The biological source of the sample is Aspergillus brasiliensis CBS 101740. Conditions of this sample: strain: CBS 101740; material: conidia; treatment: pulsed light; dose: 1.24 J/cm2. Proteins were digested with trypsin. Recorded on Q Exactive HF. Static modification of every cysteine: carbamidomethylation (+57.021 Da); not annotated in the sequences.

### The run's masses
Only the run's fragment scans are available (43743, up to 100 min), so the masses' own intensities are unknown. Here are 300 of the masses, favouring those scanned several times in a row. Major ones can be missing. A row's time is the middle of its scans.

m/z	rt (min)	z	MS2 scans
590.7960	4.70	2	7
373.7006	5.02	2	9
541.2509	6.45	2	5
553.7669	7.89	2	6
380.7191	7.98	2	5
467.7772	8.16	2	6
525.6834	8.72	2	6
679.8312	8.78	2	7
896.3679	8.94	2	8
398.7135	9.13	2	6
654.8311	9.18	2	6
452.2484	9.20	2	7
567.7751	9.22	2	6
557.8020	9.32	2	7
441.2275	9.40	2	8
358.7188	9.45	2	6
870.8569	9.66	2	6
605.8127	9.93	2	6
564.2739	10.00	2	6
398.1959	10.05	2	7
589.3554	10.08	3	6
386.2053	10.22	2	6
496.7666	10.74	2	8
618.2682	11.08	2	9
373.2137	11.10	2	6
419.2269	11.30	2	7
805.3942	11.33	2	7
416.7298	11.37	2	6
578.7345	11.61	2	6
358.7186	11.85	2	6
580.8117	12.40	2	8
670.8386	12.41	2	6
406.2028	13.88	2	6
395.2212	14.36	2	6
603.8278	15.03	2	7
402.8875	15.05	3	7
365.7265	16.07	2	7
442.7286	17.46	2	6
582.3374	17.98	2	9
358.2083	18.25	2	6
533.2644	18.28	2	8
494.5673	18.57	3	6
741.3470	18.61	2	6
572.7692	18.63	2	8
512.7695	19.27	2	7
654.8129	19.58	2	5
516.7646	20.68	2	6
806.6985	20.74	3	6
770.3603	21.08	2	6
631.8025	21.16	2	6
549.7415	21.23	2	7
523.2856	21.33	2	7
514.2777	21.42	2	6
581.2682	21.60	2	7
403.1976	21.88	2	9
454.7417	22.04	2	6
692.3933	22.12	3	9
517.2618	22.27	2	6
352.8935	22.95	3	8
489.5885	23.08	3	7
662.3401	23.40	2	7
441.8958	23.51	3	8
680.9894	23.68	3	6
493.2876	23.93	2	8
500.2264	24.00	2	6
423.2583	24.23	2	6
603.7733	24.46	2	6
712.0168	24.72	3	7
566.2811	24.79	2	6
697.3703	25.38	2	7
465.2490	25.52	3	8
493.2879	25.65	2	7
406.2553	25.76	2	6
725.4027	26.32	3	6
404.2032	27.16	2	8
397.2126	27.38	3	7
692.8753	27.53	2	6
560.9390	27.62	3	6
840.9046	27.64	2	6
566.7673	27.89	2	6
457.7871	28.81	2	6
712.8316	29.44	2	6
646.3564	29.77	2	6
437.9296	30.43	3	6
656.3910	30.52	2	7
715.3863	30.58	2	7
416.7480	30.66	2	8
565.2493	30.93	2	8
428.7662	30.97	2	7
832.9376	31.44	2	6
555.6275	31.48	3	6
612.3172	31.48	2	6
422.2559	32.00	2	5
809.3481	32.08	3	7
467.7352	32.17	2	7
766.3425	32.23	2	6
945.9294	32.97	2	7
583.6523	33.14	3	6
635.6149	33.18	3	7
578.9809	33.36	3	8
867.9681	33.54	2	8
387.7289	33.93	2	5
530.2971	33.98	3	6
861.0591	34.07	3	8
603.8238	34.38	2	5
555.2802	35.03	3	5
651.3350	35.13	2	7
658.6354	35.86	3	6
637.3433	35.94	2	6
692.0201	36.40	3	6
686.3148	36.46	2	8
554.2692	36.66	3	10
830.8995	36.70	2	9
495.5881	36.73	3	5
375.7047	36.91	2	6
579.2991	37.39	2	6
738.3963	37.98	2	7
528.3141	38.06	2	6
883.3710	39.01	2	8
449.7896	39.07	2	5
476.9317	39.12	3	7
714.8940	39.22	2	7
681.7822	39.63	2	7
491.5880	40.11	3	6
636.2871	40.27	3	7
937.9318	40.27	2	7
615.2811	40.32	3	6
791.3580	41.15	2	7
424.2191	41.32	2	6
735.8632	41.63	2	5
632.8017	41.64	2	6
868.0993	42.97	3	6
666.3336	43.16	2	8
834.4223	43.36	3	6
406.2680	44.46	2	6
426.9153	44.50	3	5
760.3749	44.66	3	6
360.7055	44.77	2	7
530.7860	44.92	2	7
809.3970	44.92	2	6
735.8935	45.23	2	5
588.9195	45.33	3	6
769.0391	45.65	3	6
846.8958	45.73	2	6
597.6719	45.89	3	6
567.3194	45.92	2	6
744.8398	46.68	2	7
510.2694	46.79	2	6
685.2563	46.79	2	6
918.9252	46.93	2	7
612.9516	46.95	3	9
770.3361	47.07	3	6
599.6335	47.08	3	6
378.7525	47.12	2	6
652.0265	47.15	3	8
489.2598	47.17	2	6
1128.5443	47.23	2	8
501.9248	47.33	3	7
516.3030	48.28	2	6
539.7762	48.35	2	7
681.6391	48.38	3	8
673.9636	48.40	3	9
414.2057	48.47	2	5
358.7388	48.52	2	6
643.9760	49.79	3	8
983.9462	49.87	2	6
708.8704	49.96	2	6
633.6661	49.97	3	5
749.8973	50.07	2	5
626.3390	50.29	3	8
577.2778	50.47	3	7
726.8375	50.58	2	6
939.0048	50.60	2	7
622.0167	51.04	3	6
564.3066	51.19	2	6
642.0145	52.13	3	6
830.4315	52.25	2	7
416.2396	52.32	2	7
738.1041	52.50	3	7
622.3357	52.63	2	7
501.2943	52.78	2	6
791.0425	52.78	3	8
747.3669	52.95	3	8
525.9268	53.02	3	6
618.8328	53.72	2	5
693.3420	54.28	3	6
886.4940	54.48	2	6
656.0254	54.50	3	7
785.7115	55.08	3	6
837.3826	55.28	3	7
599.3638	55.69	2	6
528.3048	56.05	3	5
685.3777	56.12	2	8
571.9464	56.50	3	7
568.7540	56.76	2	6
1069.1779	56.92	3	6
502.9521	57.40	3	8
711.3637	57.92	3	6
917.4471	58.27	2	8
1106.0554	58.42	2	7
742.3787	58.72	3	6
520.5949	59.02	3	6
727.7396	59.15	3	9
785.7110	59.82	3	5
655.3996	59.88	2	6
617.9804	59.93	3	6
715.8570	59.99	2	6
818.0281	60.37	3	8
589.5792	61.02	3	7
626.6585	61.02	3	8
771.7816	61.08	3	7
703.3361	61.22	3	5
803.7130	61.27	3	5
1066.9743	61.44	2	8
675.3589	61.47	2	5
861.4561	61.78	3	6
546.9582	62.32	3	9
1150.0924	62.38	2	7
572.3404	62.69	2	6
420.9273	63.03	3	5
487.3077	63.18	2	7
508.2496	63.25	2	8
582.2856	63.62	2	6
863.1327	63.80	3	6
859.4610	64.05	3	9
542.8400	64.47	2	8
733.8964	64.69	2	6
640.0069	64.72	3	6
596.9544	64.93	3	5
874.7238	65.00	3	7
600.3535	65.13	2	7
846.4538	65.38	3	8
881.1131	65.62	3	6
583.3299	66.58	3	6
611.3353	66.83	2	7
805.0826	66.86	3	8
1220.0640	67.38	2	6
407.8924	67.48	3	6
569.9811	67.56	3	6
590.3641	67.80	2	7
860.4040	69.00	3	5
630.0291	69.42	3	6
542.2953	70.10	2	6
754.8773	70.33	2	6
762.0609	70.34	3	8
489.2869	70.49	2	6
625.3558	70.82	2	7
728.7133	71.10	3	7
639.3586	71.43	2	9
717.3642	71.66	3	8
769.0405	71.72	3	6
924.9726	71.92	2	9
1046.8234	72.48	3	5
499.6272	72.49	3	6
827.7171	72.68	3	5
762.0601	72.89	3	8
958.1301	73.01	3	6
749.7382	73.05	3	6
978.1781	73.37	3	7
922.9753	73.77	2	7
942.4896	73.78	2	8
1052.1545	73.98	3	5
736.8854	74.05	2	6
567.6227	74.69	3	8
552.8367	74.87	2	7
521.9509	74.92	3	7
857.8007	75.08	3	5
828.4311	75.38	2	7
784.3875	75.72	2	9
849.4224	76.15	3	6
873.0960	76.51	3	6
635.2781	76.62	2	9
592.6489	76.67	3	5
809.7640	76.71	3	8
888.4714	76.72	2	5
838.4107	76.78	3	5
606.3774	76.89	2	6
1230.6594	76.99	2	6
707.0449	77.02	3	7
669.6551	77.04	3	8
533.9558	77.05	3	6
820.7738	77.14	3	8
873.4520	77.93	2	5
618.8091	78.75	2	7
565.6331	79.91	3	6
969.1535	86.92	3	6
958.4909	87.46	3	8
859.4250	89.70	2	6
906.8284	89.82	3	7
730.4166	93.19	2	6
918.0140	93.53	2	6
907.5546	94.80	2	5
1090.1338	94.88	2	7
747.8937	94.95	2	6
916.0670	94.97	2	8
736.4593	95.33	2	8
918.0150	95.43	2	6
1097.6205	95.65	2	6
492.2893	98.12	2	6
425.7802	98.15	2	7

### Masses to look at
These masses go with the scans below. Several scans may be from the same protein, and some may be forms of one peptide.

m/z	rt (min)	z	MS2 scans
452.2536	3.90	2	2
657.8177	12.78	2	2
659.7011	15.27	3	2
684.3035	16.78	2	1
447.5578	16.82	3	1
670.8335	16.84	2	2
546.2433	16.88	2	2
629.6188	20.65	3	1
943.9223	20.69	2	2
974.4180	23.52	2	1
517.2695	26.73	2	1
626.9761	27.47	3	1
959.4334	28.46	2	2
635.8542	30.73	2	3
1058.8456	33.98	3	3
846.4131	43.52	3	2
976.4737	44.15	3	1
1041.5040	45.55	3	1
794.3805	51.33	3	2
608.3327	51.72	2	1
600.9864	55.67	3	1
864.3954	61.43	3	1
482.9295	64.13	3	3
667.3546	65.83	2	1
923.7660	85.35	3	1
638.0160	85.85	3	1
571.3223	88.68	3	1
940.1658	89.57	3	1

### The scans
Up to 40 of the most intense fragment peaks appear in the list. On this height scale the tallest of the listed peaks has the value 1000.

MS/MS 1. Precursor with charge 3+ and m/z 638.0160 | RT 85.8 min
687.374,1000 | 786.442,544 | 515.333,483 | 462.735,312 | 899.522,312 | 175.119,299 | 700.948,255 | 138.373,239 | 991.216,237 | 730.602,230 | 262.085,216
Best candidate: M[Oxidation]NAIAPNLTALVGDLVGAR
Reliability: high, 90%
Not ruled out: n/a
From: Nucleolar protein 58 (ASPBRDRAFT_116204, A0A1L9UW21)
Peaks accounted for:
y1 175.119
b2 262.085
y5 515.333
y7 687.374
y8 786.442
y9 899.522

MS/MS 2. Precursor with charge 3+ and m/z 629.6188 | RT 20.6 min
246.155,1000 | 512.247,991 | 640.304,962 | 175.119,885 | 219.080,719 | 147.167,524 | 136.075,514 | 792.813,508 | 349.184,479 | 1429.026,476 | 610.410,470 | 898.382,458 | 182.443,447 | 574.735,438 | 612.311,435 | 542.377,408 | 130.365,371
Best candidate: SQEQSATGVTEEQYSSR
Reliability: high, 90%
Not ruled out: n/a
From: Sphingolipid long chain base-responsive protein LSP1 (ASPBRDRAFT_25232, A0A1L9V0Y8)
Peaks accounted for:
imm Y 136.075
y1 175.119
y3 349.184
y4 512.247
y5 640.304
y7 898.382

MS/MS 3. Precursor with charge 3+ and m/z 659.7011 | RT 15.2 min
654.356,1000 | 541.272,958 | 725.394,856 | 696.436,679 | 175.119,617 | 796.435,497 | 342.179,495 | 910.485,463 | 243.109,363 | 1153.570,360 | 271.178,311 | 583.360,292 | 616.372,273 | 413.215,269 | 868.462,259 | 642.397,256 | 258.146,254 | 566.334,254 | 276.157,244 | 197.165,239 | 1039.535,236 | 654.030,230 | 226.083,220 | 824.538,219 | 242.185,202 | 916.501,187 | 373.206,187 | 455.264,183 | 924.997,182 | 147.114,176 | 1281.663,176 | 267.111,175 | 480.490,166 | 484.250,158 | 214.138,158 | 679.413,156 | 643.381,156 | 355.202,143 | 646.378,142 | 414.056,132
Best candidate: KLNQVIKNENAAIGAHEK
Reliability: very high, 99%
Not ruled out: n/a
From: Sphingolipid long chain base-responsive protein LSP1 (ASPBRDRAFT_25232, A0A1L9V0Y8)
Peaks accounted for:
y1 147.114
b2 242.185
NQ internal 243.109
y2-H2O 258.146
HE internal 267.111
y2 276.157
NQV internal 342.179
y3 413.215
LNQV internal 455.264
y4 484.250
y5 541.272
b5-NH3 566.334
b5 583.360
precursor-NH3+++ 654.030
y6 654.356
b6-NH3 679.413
b6 696.436
y7 725.394
y8 796.435
b7 824.538
y16++ 868.462
y9 910.485
y17-NH3++ 916.501
y17++ 924.997
y10 1039.535
y11 1153.570
y12 1281.663

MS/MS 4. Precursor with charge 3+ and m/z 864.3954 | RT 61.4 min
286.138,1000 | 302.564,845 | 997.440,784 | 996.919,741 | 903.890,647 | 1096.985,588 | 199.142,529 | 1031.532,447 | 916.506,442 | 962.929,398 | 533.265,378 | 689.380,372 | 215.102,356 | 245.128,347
Best candidate: VDALAEWDDDATEEDKAALGTEAR
Reliability: high, 90%
Not ruled out: n/a
From: Nucleolar protein 58 (ASPBRDRAFT_116204, A0A1L9UW21)
Peaks accounted for:
b2 215.102
b3 286.138
y5 533.265
y17++ 903.890
y9 916.506
y18++ 996.919
b9-H2O 997.440
y10 1031.532
y20++ 1096.985

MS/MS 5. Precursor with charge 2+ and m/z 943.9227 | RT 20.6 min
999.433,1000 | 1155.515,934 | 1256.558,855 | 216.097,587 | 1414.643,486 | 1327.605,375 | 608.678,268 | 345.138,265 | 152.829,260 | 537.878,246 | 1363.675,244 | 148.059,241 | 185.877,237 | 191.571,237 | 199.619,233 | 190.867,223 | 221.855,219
Best candidate: SQEQSATGVTEEQYSSR
Reliability: high, 90%
Not ruled out: n/a
From: Sphingolipid long chain base-responsive protein LSP1 (ASPBRDRAFT_25232, A0A1L9V0Y8)
Peaks accounted for:
b2 216.097
b3 345.138
y8 999.433
y10 1155.515
y11 1256.558
y12 1327.605
y13 1414.643

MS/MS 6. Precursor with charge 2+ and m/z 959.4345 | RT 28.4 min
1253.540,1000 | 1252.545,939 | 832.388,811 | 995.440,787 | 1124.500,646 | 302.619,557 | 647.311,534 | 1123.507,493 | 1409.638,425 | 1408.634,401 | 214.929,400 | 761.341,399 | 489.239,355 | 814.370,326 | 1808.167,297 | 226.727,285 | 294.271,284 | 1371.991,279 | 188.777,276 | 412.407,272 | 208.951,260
Best candidate: YTSGTGVEQYANGTGQER
Reliability: high, 90%
Not ruled out: n/a
From: Sphingolipid long chain base-responsive protein LSP1 (ASPBRDRAFT_25232, A0A1L9V0Y8)
Peaks accounted for:
y4 489.239
y6 647.311
y7 761.341
y8-H2O 814.370
y8 832.388
y9 995.440
y10 1123.507
y11 1252.545
b12-H2O 1253.540
y13 1408.634
y13 M+1 1409.638

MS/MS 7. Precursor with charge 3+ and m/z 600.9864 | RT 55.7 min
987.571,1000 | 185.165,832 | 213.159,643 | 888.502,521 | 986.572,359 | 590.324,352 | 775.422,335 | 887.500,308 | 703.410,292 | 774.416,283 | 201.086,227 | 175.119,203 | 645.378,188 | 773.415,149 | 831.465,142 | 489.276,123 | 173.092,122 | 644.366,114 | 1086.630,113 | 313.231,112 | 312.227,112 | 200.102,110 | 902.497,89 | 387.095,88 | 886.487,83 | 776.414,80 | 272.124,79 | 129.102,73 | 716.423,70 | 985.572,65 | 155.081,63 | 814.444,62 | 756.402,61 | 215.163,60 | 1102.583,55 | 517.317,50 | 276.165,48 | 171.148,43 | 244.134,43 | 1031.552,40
Best candidate: AEAQSLVAEAQLTNVTR
Reliability: very high, 99%
Not ruled out: n/a
From: Sphingolipid long chain base-responsive protein LSP1 (ASPBRDRAFT_25232, A0A1L9V0Y8)
Peaks accounted for:
a2 173.092
y1 175.119
b2 201.086
b3 272.124
y2 276.165
y4 489.276
y5 590.324
y6 703.410
y14-H2O++ 756.402
y7-NH3 814.444
y7 831.465
y8 902.497
y9 1031.552
y10 1102.583

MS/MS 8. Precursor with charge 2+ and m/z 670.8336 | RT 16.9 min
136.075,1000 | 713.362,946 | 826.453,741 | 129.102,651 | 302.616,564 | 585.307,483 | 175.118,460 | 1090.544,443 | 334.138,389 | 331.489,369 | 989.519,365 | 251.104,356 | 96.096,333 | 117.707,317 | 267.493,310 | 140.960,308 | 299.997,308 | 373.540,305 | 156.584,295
Best candidate: YSTYIQTHATR
Reliability: very high, 99%
Not ruled out: n/a
From: Glutamate decarboxylase (ASPBRDRAFT_46120, A0A1L9UAY6)
Peaks accounted for:
imm Y 136.075
y1 175.118
b2 251.104
b3-H2O 334.138
y5 585.307
y6 713.362
y7 826.453
y8 989.519
y9 1090.544

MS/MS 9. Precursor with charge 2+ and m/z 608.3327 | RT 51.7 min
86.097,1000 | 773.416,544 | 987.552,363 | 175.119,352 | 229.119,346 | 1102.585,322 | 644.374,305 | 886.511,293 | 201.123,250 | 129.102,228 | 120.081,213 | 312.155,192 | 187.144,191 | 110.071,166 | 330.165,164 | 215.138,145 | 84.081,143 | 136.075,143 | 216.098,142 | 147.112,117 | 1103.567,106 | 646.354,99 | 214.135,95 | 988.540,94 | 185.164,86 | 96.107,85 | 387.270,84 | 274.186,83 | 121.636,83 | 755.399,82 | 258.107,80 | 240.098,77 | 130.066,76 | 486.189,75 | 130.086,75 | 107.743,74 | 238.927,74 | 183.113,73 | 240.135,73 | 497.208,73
Best candidate: IDTLEQELVR
Reliability: very high, 99%
Not ruled out: n/a
From: Sphingolipid long chain base-responsive protein LSP1 (ASPBRDRAFT_25232, A0A1L9V0Y8)
Peaks accounted for:
imm L/I 86.097
y1 175.119
TL-CO internal 187.144
a2 201.123
TL internal 215.138
b2 229.119
EQ-H2O internal 240.098
EQ internal 258.107
y2 274.186
b3-H2O 312.155
b3 330.165
y3 387.270
y5 644.374
y6-H2O 755.399
y6 773.416
y7 886.511
y8 987.552
y9 1102.585

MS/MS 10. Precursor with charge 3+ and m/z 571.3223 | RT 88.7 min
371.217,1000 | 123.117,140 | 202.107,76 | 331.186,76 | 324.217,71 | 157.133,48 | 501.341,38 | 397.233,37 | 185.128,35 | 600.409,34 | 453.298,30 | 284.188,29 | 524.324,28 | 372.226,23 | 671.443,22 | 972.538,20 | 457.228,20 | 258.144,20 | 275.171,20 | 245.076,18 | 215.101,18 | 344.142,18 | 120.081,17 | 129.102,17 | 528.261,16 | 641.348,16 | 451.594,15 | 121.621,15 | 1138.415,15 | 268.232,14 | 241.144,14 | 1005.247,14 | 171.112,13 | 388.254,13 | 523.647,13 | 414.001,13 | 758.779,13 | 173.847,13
Best candidate: AIVDELVDDAAVLLQK
Reliability: high, 90%
Not ruled out: n/a
From: Uncharacterized protein (ASPBRDRAFT_43196, A0A1L9UJI3)
Peaks accounted for:
y1-H2O 129.102
a2 157.133
b2 185.128
y2-NH3 258.144
y2 275.171
y3 388.254
y4 501.341
b5 528.261
y5 600.409
b6 641.348
y6 671.443
y9 972.538

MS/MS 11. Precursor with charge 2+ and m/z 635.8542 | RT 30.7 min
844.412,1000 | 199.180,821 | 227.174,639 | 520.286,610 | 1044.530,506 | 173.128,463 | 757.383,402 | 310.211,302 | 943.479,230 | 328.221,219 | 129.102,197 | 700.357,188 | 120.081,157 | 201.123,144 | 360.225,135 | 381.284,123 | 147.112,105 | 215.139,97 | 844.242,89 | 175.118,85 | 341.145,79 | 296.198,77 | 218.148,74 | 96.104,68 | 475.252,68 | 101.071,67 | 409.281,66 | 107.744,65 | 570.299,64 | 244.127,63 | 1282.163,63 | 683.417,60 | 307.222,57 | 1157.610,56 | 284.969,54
Best candidate: ILTVSGPQDAAAK
Reliability: very high, 99%
Not ruled out: n/a
From: K Homology domain-containing protein (ASPBRDRAFT_142001, A0A1L9V1K4)
Peaks accounted for:
imm Q 101.071
y1-H2O 129.102
y1 147.112
a2 199.180
y2-NH3 201.123
LT internal 215.139
y2 218.148
b2 227.174
VSG internal 244.127
b3-H2O 310.211
b3 328.221
PQD internal 341.145
y4 360.225
b4-H2O 409.281
y5 475.252
y12-H2O++ 570.299
y7 700.357
y8 757.383
y9 844.412
y10 943.479
y11 1044.530
y12 1157.610

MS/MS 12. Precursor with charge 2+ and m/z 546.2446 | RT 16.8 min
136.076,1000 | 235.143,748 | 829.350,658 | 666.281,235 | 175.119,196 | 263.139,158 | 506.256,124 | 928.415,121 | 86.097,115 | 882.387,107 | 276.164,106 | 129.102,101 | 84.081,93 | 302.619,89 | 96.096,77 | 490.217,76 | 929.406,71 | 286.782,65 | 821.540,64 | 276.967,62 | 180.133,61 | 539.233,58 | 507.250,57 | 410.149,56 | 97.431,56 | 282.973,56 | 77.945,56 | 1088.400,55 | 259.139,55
Best candidate: YVYCTETR
Reliability: very high, 99%
Not ruled out: n/a
From: Glutamate decarboxylase (ASPBRDRAFT_46120, A0A1L9UAY6)
Peaks accounted for:
imm Y 136.076
y1 175.119
a2 235.143
y2-NH3 259.139
b2 263.139
y2 276.164
y4 506.256
y5 666.281
y6 829.350
y7 928.415

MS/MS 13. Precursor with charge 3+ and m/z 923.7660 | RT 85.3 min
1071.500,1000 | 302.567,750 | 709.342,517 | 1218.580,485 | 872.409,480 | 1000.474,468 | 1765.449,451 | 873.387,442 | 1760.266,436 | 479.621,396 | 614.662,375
Best candidate: FAVLM[Oxidation]AEIGEQEDTFAQYLEEYR at M+1
Reliability: low, 60%
Not ruled out: n/a
From: Sphingolipid long chain base-responsive protein LSP1 (ASPBRDRAFT_25232, A0A1L9V0Y8), if the peptide is right
Peaks accounted for:
y5 709.342
y6 872.409
y7 1000.474
y8 1071.500
y9 1218.580

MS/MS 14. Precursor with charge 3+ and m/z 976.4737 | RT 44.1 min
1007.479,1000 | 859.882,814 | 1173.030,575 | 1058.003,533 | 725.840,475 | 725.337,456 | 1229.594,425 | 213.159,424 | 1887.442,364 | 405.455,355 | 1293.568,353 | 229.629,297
Best candidate: VLEQLDDTPVVPGDSPHEYDRTSTTR
Reliability: high, 90%
Not ruled out: n/a
From: Sphingolipid long chain base-responsive protein LSP1 (ASPBRDRAFT_25232, A0A1L9V0Y8)
Peaks accounted for:
b2 213.159
y12++ 725.337
y12++ M+1 725.840
y15++ 859.882
y18++ 1007.479
y19++ 1058.003
y21++ 1173.030

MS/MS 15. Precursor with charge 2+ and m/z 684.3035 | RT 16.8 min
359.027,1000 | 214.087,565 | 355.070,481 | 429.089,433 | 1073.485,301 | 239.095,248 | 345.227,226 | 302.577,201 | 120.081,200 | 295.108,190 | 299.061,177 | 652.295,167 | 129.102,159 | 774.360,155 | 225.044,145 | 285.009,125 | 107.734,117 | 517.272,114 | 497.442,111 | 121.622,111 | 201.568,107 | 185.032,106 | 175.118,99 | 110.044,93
Best candidate: FM[Oxidation]NNAEQGDGIR
Reliability: high, 90%
Not ruled out: n/a
From: VWFA domain-containing protein (ASPBRDRAFT_178676, A0A1L9UGZ4)
Peaks accounted for:
imm F 120.081
y1 175.118
b2 295.108
y3 345.227
y5 517.272
y7 774.360
y10 1073.485

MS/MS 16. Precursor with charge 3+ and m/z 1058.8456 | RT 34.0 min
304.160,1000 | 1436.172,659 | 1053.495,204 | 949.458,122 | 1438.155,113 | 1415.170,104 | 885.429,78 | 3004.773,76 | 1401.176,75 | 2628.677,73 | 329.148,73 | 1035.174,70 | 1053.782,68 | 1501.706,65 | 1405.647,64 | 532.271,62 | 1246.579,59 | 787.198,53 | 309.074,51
Best candidate: AQEPVAASAGEERYPGRPQGQVFTSAADER
Reliability: low, 60%
Not ruled out: n/a
From: Sphingolipid long chain base-responsive protein LSP1 (ASPBRDRAFT_25232, A0A1L9V0Y8), if the peptide is right
Peaks accounted for:
y2 304.160
b3 329.148
b17++ 885.429
y27+++ 949.458
y13 1405.647
y27-NH3++ 1415.170
b28++ 1436.172

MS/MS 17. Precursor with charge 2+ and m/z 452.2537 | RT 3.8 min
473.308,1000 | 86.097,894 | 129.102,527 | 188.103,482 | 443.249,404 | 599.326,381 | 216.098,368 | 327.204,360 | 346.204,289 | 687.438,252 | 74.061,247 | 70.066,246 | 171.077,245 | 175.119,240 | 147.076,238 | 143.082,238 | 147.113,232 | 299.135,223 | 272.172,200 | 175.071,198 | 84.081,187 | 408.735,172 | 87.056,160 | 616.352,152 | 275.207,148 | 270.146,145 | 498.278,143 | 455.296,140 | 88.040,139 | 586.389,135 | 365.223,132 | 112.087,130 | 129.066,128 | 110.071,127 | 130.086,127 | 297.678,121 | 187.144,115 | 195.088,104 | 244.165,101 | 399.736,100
Best candidate: SSLTSRPR
Reliability: very high, 99%
Not ruled out: n/a
From: Sphingolipid long chain base-responsive protein LSP1 (ASPBRDRAFT_25232, A0A1L9V0Y8)
Peaks accounted for:
imm P 70.066
imm T 74.061
imm L/I 86.097
imm R-NH3 112.087
a2 147.076
b2 175.071
y1 175.119
b3-H2O 270.146
y2 272.172
y6++ 365.223
y7-H2O++ 399.736
y7++ 408.735
precursor-H2O++ 443.249
y4-NH3 498.278
y5-NH3 599.326
y5 616.352

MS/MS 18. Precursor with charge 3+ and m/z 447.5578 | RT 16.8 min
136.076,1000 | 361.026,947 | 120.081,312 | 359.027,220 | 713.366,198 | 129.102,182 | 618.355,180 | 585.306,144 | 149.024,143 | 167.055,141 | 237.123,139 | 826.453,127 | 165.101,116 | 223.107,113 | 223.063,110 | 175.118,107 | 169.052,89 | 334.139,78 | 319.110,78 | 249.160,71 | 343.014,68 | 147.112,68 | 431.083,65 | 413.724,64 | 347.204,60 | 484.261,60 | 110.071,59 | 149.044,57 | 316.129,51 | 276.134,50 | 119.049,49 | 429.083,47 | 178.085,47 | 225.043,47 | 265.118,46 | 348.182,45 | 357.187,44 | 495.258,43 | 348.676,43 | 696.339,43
Same neutral mass as scan 8, at another charge and at about the same time. Shared peaks include that scan's y1, y5, y6 and y7.
Best candidate: YSTYIQTHATR
Reliability: very high, 99%
Not ruled out: n/a
From: Glutamate decarboxylase (ASPBRDRAFT_46120, A0A1L9UAY6)
Peaks accounted for:
imm H 110.071
imm Y 136.076
y3-H2O++ 165.101
y1 175.118
a2 223.107
TY-CO internal 237.123
TY internal 265.118
b3-H2O 334.139
y3 347.204
y6-H2O++ 348.182
y6-NH3++ 348.676
y6++ 357.187
y7++ 413.724
y4 484.261
y8++ 495.258
y5 585.306
y6-NH3 696.339
y6 713.366
y7 826.453

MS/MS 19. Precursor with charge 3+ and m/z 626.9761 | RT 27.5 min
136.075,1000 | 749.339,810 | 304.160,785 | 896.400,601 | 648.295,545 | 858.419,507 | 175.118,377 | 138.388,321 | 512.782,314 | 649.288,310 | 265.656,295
Best candidate: YPGRPQGQVFTSAADER
Reliability: high, 90%
Not ruled out: n/a
From: Sphingolipid long chain base-responsive protein LSP1 (ASPBRDRAFT_25232, A0A1L9V0Y8)
Peaks accounted for:
imm Y 136.075
y1 175.118
y2 304.160
y6 648.295
y7 749.339
y16++ 858.419
y8 896.400

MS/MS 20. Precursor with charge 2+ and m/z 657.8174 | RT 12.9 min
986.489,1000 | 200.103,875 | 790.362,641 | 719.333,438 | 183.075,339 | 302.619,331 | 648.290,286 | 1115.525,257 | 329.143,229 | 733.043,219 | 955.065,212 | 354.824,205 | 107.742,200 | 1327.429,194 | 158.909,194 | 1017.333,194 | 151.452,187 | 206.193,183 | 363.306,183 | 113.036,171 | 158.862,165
Best candidate: AQEPVAASAGEER
Reliability: high, 90%
Not ruled out: n/a
From: Sphingolipid long chain base-responsive protein LSP1 (ASPBRDRAFT_25232, A0A1L9V0Y8)
Peaks accounted for:
b2-NH3 183.075
b2 200.103
b3 329.143
y6 648.290
y7 719.333
y8 790.362
y10 986.489
y11 1115.525

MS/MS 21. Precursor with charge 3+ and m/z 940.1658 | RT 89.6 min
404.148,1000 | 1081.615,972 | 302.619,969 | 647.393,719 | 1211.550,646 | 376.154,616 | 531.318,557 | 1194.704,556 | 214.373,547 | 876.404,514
Best candidate: KEQLVQIIEIVATAASTFDDDGISVR
Reliability: low, 60%
Not ruled out: n/a
From: VWFA domain-containing protein (ASPBRDRAFT_178676, A0A1L9UGZ4), if the peptide is right
Peaks accounted for:
y5 531.318
b11++ 647.393
y8 876.404
b9 1081.615
b10 1194.704
y11 1211.550

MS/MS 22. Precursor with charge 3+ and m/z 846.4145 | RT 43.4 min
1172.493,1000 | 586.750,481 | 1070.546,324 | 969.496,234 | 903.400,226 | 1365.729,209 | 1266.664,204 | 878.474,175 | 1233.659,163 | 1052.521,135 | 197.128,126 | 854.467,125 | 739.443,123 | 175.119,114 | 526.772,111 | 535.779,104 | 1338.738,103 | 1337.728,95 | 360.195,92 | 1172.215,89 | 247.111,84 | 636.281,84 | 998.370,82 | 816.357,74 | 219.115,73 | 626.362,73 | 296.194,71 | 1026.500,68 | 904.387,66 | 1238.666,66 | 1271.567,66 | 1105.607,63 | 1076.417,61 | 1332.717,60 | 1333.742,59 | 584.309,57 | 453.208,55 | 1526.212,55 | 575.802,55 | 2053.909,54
Best candidate: RVLEQLDDTPVVPGDSPHEYDR
Reliability: very high, 99%
Not ruled out: n/a
From: Sphingolipid long chain base-responsive protein LSP1 (ASPBRDRAFT_25232, A0A1L9V0Y8)
Peaks accounted for:
y1 175.119
PV internal 197.128
PVV internal 296.194
y3 453.208
b9-H2O++ 526.772
b9++ 535.779
b10++ 584.309
y10++ 586.750
b5 626.362
y11++ 636.281
b6 739.443
y6 816.357
b7 854.467
y7 903.400
b8 969.496
b9-H2O 1052.521
b9 1070.546
y10 1172.493
a11 1238.666
b11 1266.664
y11 1271.567
b12 1365.729

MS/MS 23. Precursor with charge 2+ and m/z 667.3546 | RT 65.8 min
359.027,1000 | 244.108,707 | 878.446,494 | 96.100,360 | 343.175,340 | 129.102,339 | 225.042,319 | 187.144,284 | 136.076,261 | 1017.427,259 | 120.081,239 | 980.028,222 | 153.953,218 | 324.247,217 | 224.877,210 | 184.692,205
Best candidate: GWVIPAYTMAPK
Reliability: high, 90%
Not ruled out: n/a
From: Glutamate decarboxylase (ASPBRDRAFT_46120, A0A1L9UAY6)
Peaks accounted for:
y1-H2O 129.102
imm Y 136.076
b2 244.108
b3 343.175
y8 878.446

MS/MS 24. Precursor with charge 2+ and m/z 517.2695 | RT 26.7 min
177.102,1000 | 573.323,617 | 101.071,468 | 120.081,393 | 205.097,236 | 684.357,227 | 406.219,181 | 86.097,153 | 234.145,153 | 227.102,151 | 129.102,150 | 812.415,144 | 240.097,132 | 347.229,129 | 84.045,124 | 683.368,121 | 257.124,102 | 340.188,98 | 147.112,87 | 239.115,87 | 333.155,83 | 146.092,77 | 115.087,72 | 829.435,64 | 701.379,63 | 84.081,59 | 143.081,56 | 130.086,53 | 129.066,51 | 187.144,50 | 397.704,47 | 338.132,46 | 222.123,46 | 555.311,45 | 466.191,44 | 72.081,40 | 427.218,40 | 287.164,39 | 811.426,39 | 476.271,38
Best candidate: GFQQPELSK
Reliability: very high, 99%
Not ruled out: n/a
From: Sphingolipid long chain base-responsive protein LSP1 (ASPBRDRAFT_25232, A0A1L9V0Y8)
Peaks accounted for:
imm E-H2O 84.045
imm K-NH3 84.081
imm L/I 86.097
imm Q 101.071
imm F 120.081
y1-H2O 129.102
y1-NH3 130.086
y1 147.112
a2 177.102
b2 205.097
PE internal 227.102
y2 234.145
QQ internal 257.124
y5++ 287.164
b3 333.155
PEL internal 340.188
y3 347.229
y7-H2O++ 406.219
PELS internal 427.218
y4 476.271
y5-H2O 555.311
y5 573.323
y6-H2O 683.368
y6-NH3 684.357
y6 701.379
y7-H2O 811.426
y7-NH3 812.415
y7 829.435

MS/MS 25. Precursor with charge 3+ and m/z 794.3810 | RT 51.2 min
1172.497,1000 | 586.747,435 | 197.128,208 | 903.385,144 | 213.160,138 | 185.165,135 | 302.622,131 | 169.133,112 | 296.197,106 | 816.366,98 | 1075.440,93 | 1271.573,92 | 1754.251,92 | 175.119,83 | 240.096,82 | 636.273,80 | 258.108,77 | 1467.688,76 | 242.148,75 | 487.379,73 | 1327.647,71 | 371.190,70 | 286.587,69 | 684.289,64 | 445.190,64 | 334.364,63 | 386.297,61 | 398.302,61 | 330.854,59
Against scan 22, this peptide measures about 156.10 Da lighter. Shared peaks include that scan's y1, y6, y7, y10, y10++, y11 and y11++.
Best candidate: VLEQLDDTPVVPGDSPHEYDR
Reliability: high, 90%
Not ruled out: n/a
From: Sphingolipid long chain base-responsive protein LSP1 (ASPBRDRAFT_25232, A0A1L9V0Y8)
Peaks accounted for:
PV-CO internal 169.133
y1 175.119
a2 185.165
PV internal 197.128
b2 213.160
EQ-H2O internal 240.096
QL internal 242.148
EQ internal 258.108
PVV internal 296.197
LEQ internal 371.190
LDDT internal 445.190
y10++ 586.747
y11++ 636.273
y6 816.366
y7 903.385
y9 1075.440
y10 1172.497
y11 1271.573
y13 1467.688

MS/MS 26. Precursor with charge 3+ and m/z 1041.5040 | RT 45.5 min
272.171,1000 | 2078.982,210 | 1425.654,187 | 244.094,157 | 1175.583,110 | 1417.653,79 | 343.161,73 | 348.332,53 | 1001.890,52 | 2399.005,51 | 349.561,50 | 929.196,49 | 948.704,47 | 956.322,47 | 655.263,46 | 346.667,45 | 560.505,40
Best candidate: DQVADGSVPEETLKTQEEEEVPRAPDPR at M+1
Reliability: low, 60%
Not ruled out: n/a
From: Sphingolipid long chain base-responsive protein LSP1 (ASPBRDRAFT_25232, A0A1L9V0Y8), if the peptide is right
Peaks accounted for:
b2 244.094
y2 272.171
b3 343.161
b7-H2O 655.263
y20++ 1175.583
b26++ 1425.654

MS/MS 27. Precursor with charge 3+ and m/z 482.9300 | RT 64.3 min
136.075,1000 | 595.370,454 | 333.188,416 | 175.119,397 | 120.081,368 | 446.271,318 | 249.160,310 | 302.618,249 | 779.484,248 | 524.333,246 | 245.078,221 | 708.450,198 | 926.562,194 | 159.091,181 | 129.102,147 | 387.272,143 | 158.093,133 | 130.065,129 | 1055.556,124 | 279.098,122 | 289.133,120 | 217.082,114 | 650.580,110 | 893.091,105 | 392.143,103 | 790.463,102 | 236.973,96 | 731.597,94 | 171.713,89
Best candidate: LYDEFALAHVLR
Reliability: very high, 99%
Not ruled out: n/a
From: Glutamate decarboxylase (ASPBRDRAFT_46120, A0A1L9UAY6)
Peaks accounted for:
imm F 120.081
imm Y 136.075
y1-NH3 158.093
y1 175.119
DE-CO internal 217.082
DE internal 245.078
a2 249.160
YD internal 279.098
y3 387.272
y4 524.333
y5 595.370
y6 708.450
y7 779.484
y8 926.562

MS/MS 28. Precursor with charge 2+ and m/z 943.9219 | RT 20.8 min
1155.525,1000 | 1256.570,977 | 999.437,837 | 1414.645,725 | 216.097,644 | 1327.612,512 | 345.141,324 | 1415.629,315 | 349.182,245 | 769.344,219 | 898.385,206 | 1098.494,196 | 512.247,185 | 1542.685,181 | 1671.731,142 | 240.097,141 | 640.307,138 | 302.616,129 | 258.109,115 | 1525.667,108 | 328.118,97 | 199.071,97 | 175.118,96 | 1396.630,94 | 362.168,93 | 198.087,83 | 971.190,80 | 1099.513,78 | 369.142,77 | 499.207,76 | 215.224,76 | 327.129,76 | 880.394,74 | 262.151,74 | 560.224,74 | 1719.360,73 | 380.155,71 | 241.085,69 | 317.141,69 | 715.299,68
Same precursor as scan 5 and at about the same time. Recurring here: scan 5's b2, b3, y8, y10, y11, y12 and y13.
Best candidate: SQEQSATGVTEEQYSSR
Reliability: very high, 99%
Not ruled out: n/a
From: Sphingolipid long chain base-responsive protein LSP1 (ASPBRDRAFT_25232, A0A1L9V0Y8)
Peaks accounted for:
y1 175.118
b2-H2O 198.087
b2-NH3 199.071
b2 216.097
QE-H2O internal 240.097
QE internal 258.109
y2 262.151
a3 317.141
b3-H2O 327.129
b3-NH3 328.118
b3 345.141
y3 349.182
y4 512.247
b5 560.224
y5 640.307
b7-NH3 715.299
y6 769.344
y7 898.385
y8 999.437
y9 1098.494
y10 1155.525
y11 1256.570
y12 1327.612
y13-H2O 1396.630
y13 1414.645
y14-NH3 1525.667
y14 1542.685
y15 1671.731

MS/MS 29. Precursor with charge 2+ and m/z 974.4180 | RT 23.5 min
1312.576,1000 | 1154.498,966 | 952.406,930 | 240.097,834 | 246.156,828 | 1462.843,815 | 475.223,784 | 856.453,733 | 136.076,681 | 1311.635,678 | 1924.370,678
Best candidate: EQYTNGTTTGAYADGGDAR
Reliability: high, 90%
Not ruled out: n/a
From: Sphingolipid long chain base-responsive protein LSP1 (ASPBRDRAFT_25232, A0A1L9V0Y8)
Peaks accounted for:
imm Y 136.076
b2-H2O 240.097
y2 246.156
y5 475.223
y10 952.406
y12 1154.498
y14 1312.576

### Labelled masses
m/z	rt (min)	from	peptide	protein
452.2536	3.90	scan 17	SSLTSRPR	Sphingolipid long chain base-responsive protein LSP1 (A0A1L9V0Y8)
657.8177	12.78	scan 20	AQEPVAASAGEER	Sphingolipid long chain base-responsive protein LSP1 (A0A1L9V0Y8)
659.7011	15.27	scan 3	KLNQVIKNENAAIGAHEK	Sphingolipid long chain base-responsive protein LSP1 (A0A1L9V0Y8)
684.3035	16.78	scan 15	FM[Oxidation]NNAEQGDGIR	VWFA domain-containing protein (A0A1L9UGZ4)
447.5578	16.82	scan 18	YSTYIQTHATR	Glutamate decarboxylase (A0A1L9UAY6)
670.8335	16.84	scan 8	YSTYIQTHATR	Glutamate decarboxylase (A0A1L9UAY6)
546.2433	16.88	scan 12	YVYCTETR	Glutamate decarboxylase (A0A1L9UAY6)
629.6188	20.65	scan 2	SQEQSATGVTEEQYSSR	Sphingolipid long chain base-responsive protein LSP1 (A0A1L9V0Y8)
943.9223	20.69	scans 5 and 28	SQEQSATGVTEEQYSSR	Sphingolipid long chain base-responsive protein LSP1 (A0A1L9V0Y8)
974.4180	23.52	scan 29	EQYTNGTTTGAYADGGDAR	Sphingolipid long chain base-responsive protein LSP1 (A0A1L9V0Y8)
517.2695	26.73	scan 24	GFQQPELSK	Sphingolipid long chain base-responsive protein LSP1 (A0A1L9V0Y8)
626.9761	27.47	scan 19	YPGRPQGQVFTSAADER	Sphingolipid long chain base-responsive protein LSP1 (A0A1L9V0Y8)
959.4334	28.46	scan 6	YTSGTGVEQYANGTGQER	Sphingolipid long chain base-responsive protein LSP1 (A0A1L9V0Y8)
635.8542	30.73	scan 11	ILTVSGPQDAAAK	K Homology domain-containing protein (A0A1L9V1K4)
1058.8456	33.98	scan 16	AQEPVAASAGEERYPGRPQGQVFTSAADER (uncertain)	Sphingolipid long chain base-responsive protein LSP1 (A0A1L9V0Y8), if the peptide is right
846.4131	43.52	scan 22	RVLEQLDDTPVVPGDSPHEYDR	Sphingolipid long chain base-responsive protein LSP1 (A0A1L9V0Y8)
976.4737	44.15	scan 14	VLEQLDDTPVVPGDSPHEYDRTSTTR	Sphingolipid long chain base-responsive protein LSP1 (A0A1L9V0Y8)
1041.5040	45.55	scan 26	DQVADGSVPEETLKTQEEEEVPRAPDPR at M+1 (uncertain)	Sphingolipid long chain base-responsive protein LSP1 (A0A1L9V0Y8), if the peptide is right
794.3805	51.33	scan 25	VLEQLDDTPVVPGDSPHEYDR	Sphingolipid long chain base-responsive protein LSP1 (A0A1L9V0Y8)
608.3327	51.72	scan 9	IDTLEQELVR	Sphingolipid long chain base-responsive protein LSP1 (A0A1L9V0Y8)
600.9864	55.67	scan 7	AEAQSLVAEAQLTNVTR	Sphingolipid long chain base-responsive protein LSP1 (A0A1L9V0Y8)
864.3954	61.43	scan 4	VDALAEWDDDATEEDKAALGTEAR	Nucleolar protein 58 (A0A1L9UW21)
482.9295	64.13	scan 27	LYDEFALAHVLR	Glutamate decarboxylase (A0A1L9UAY6)
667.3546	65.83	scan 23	GWVIPAYTMAPK	Glutamate decarboxylase (A0A1L9UAY6)
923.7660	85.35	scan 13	FAVLM[Oxidation]AEIGEQEDTFAQYLEEYR at M+1 (uncertain)	Sphingolipid long chain base-responsive protein LSP1 (A0A1L9V0Y8), if the peptide is right
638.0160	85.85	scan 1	M[Oxidation]NAIAPNLTALVGDLVGAR	Nucleolar protein 58 (A0A1L9UW21)
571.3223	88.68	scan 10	AIVDELVDDAAVLLQK	Uncharacterized protein (A0A1L9UJI3)
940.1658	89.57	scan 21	KEQLVQIIEIVATAASTFDDDGISVR (uncertain)	VWFA domain-containing protein (A0A1L9UGZ4), if the peptide is right

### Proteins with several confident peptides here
- Scans 1 and 4: 2 peptides of Nucleolar protein 58 (ASPBRDRAFT_116204, A0A1L9UW21). These scans cover residues 282-300 and 375-398 of its 581 residues.
- Scans 2, 3, 5, 6, 7, 9, 14, 17, 19, 20, 22, 24, 25, 28 and 29: 13 peptides of Sphingolipid long chain base-responsive protein LSP1 (ASPBRDRAFT_25232, A0A1L9V0Y8). These scans cover residues 386-393, 401-427, 520-546, 576-602, 679-696, 722-740 and 763-809 of its 898 residues. Scans 13, 16 and 26 may belong here too.
- Scans 8, 12, 18, 23 and 27: 4 peptides of Glutamate decarboxylase (ASPBRDRAFT_46120, A0A1L9UAY6). These scans cover residues 199-206, 403-414, 417-428 and 473-483 of its 509 residues.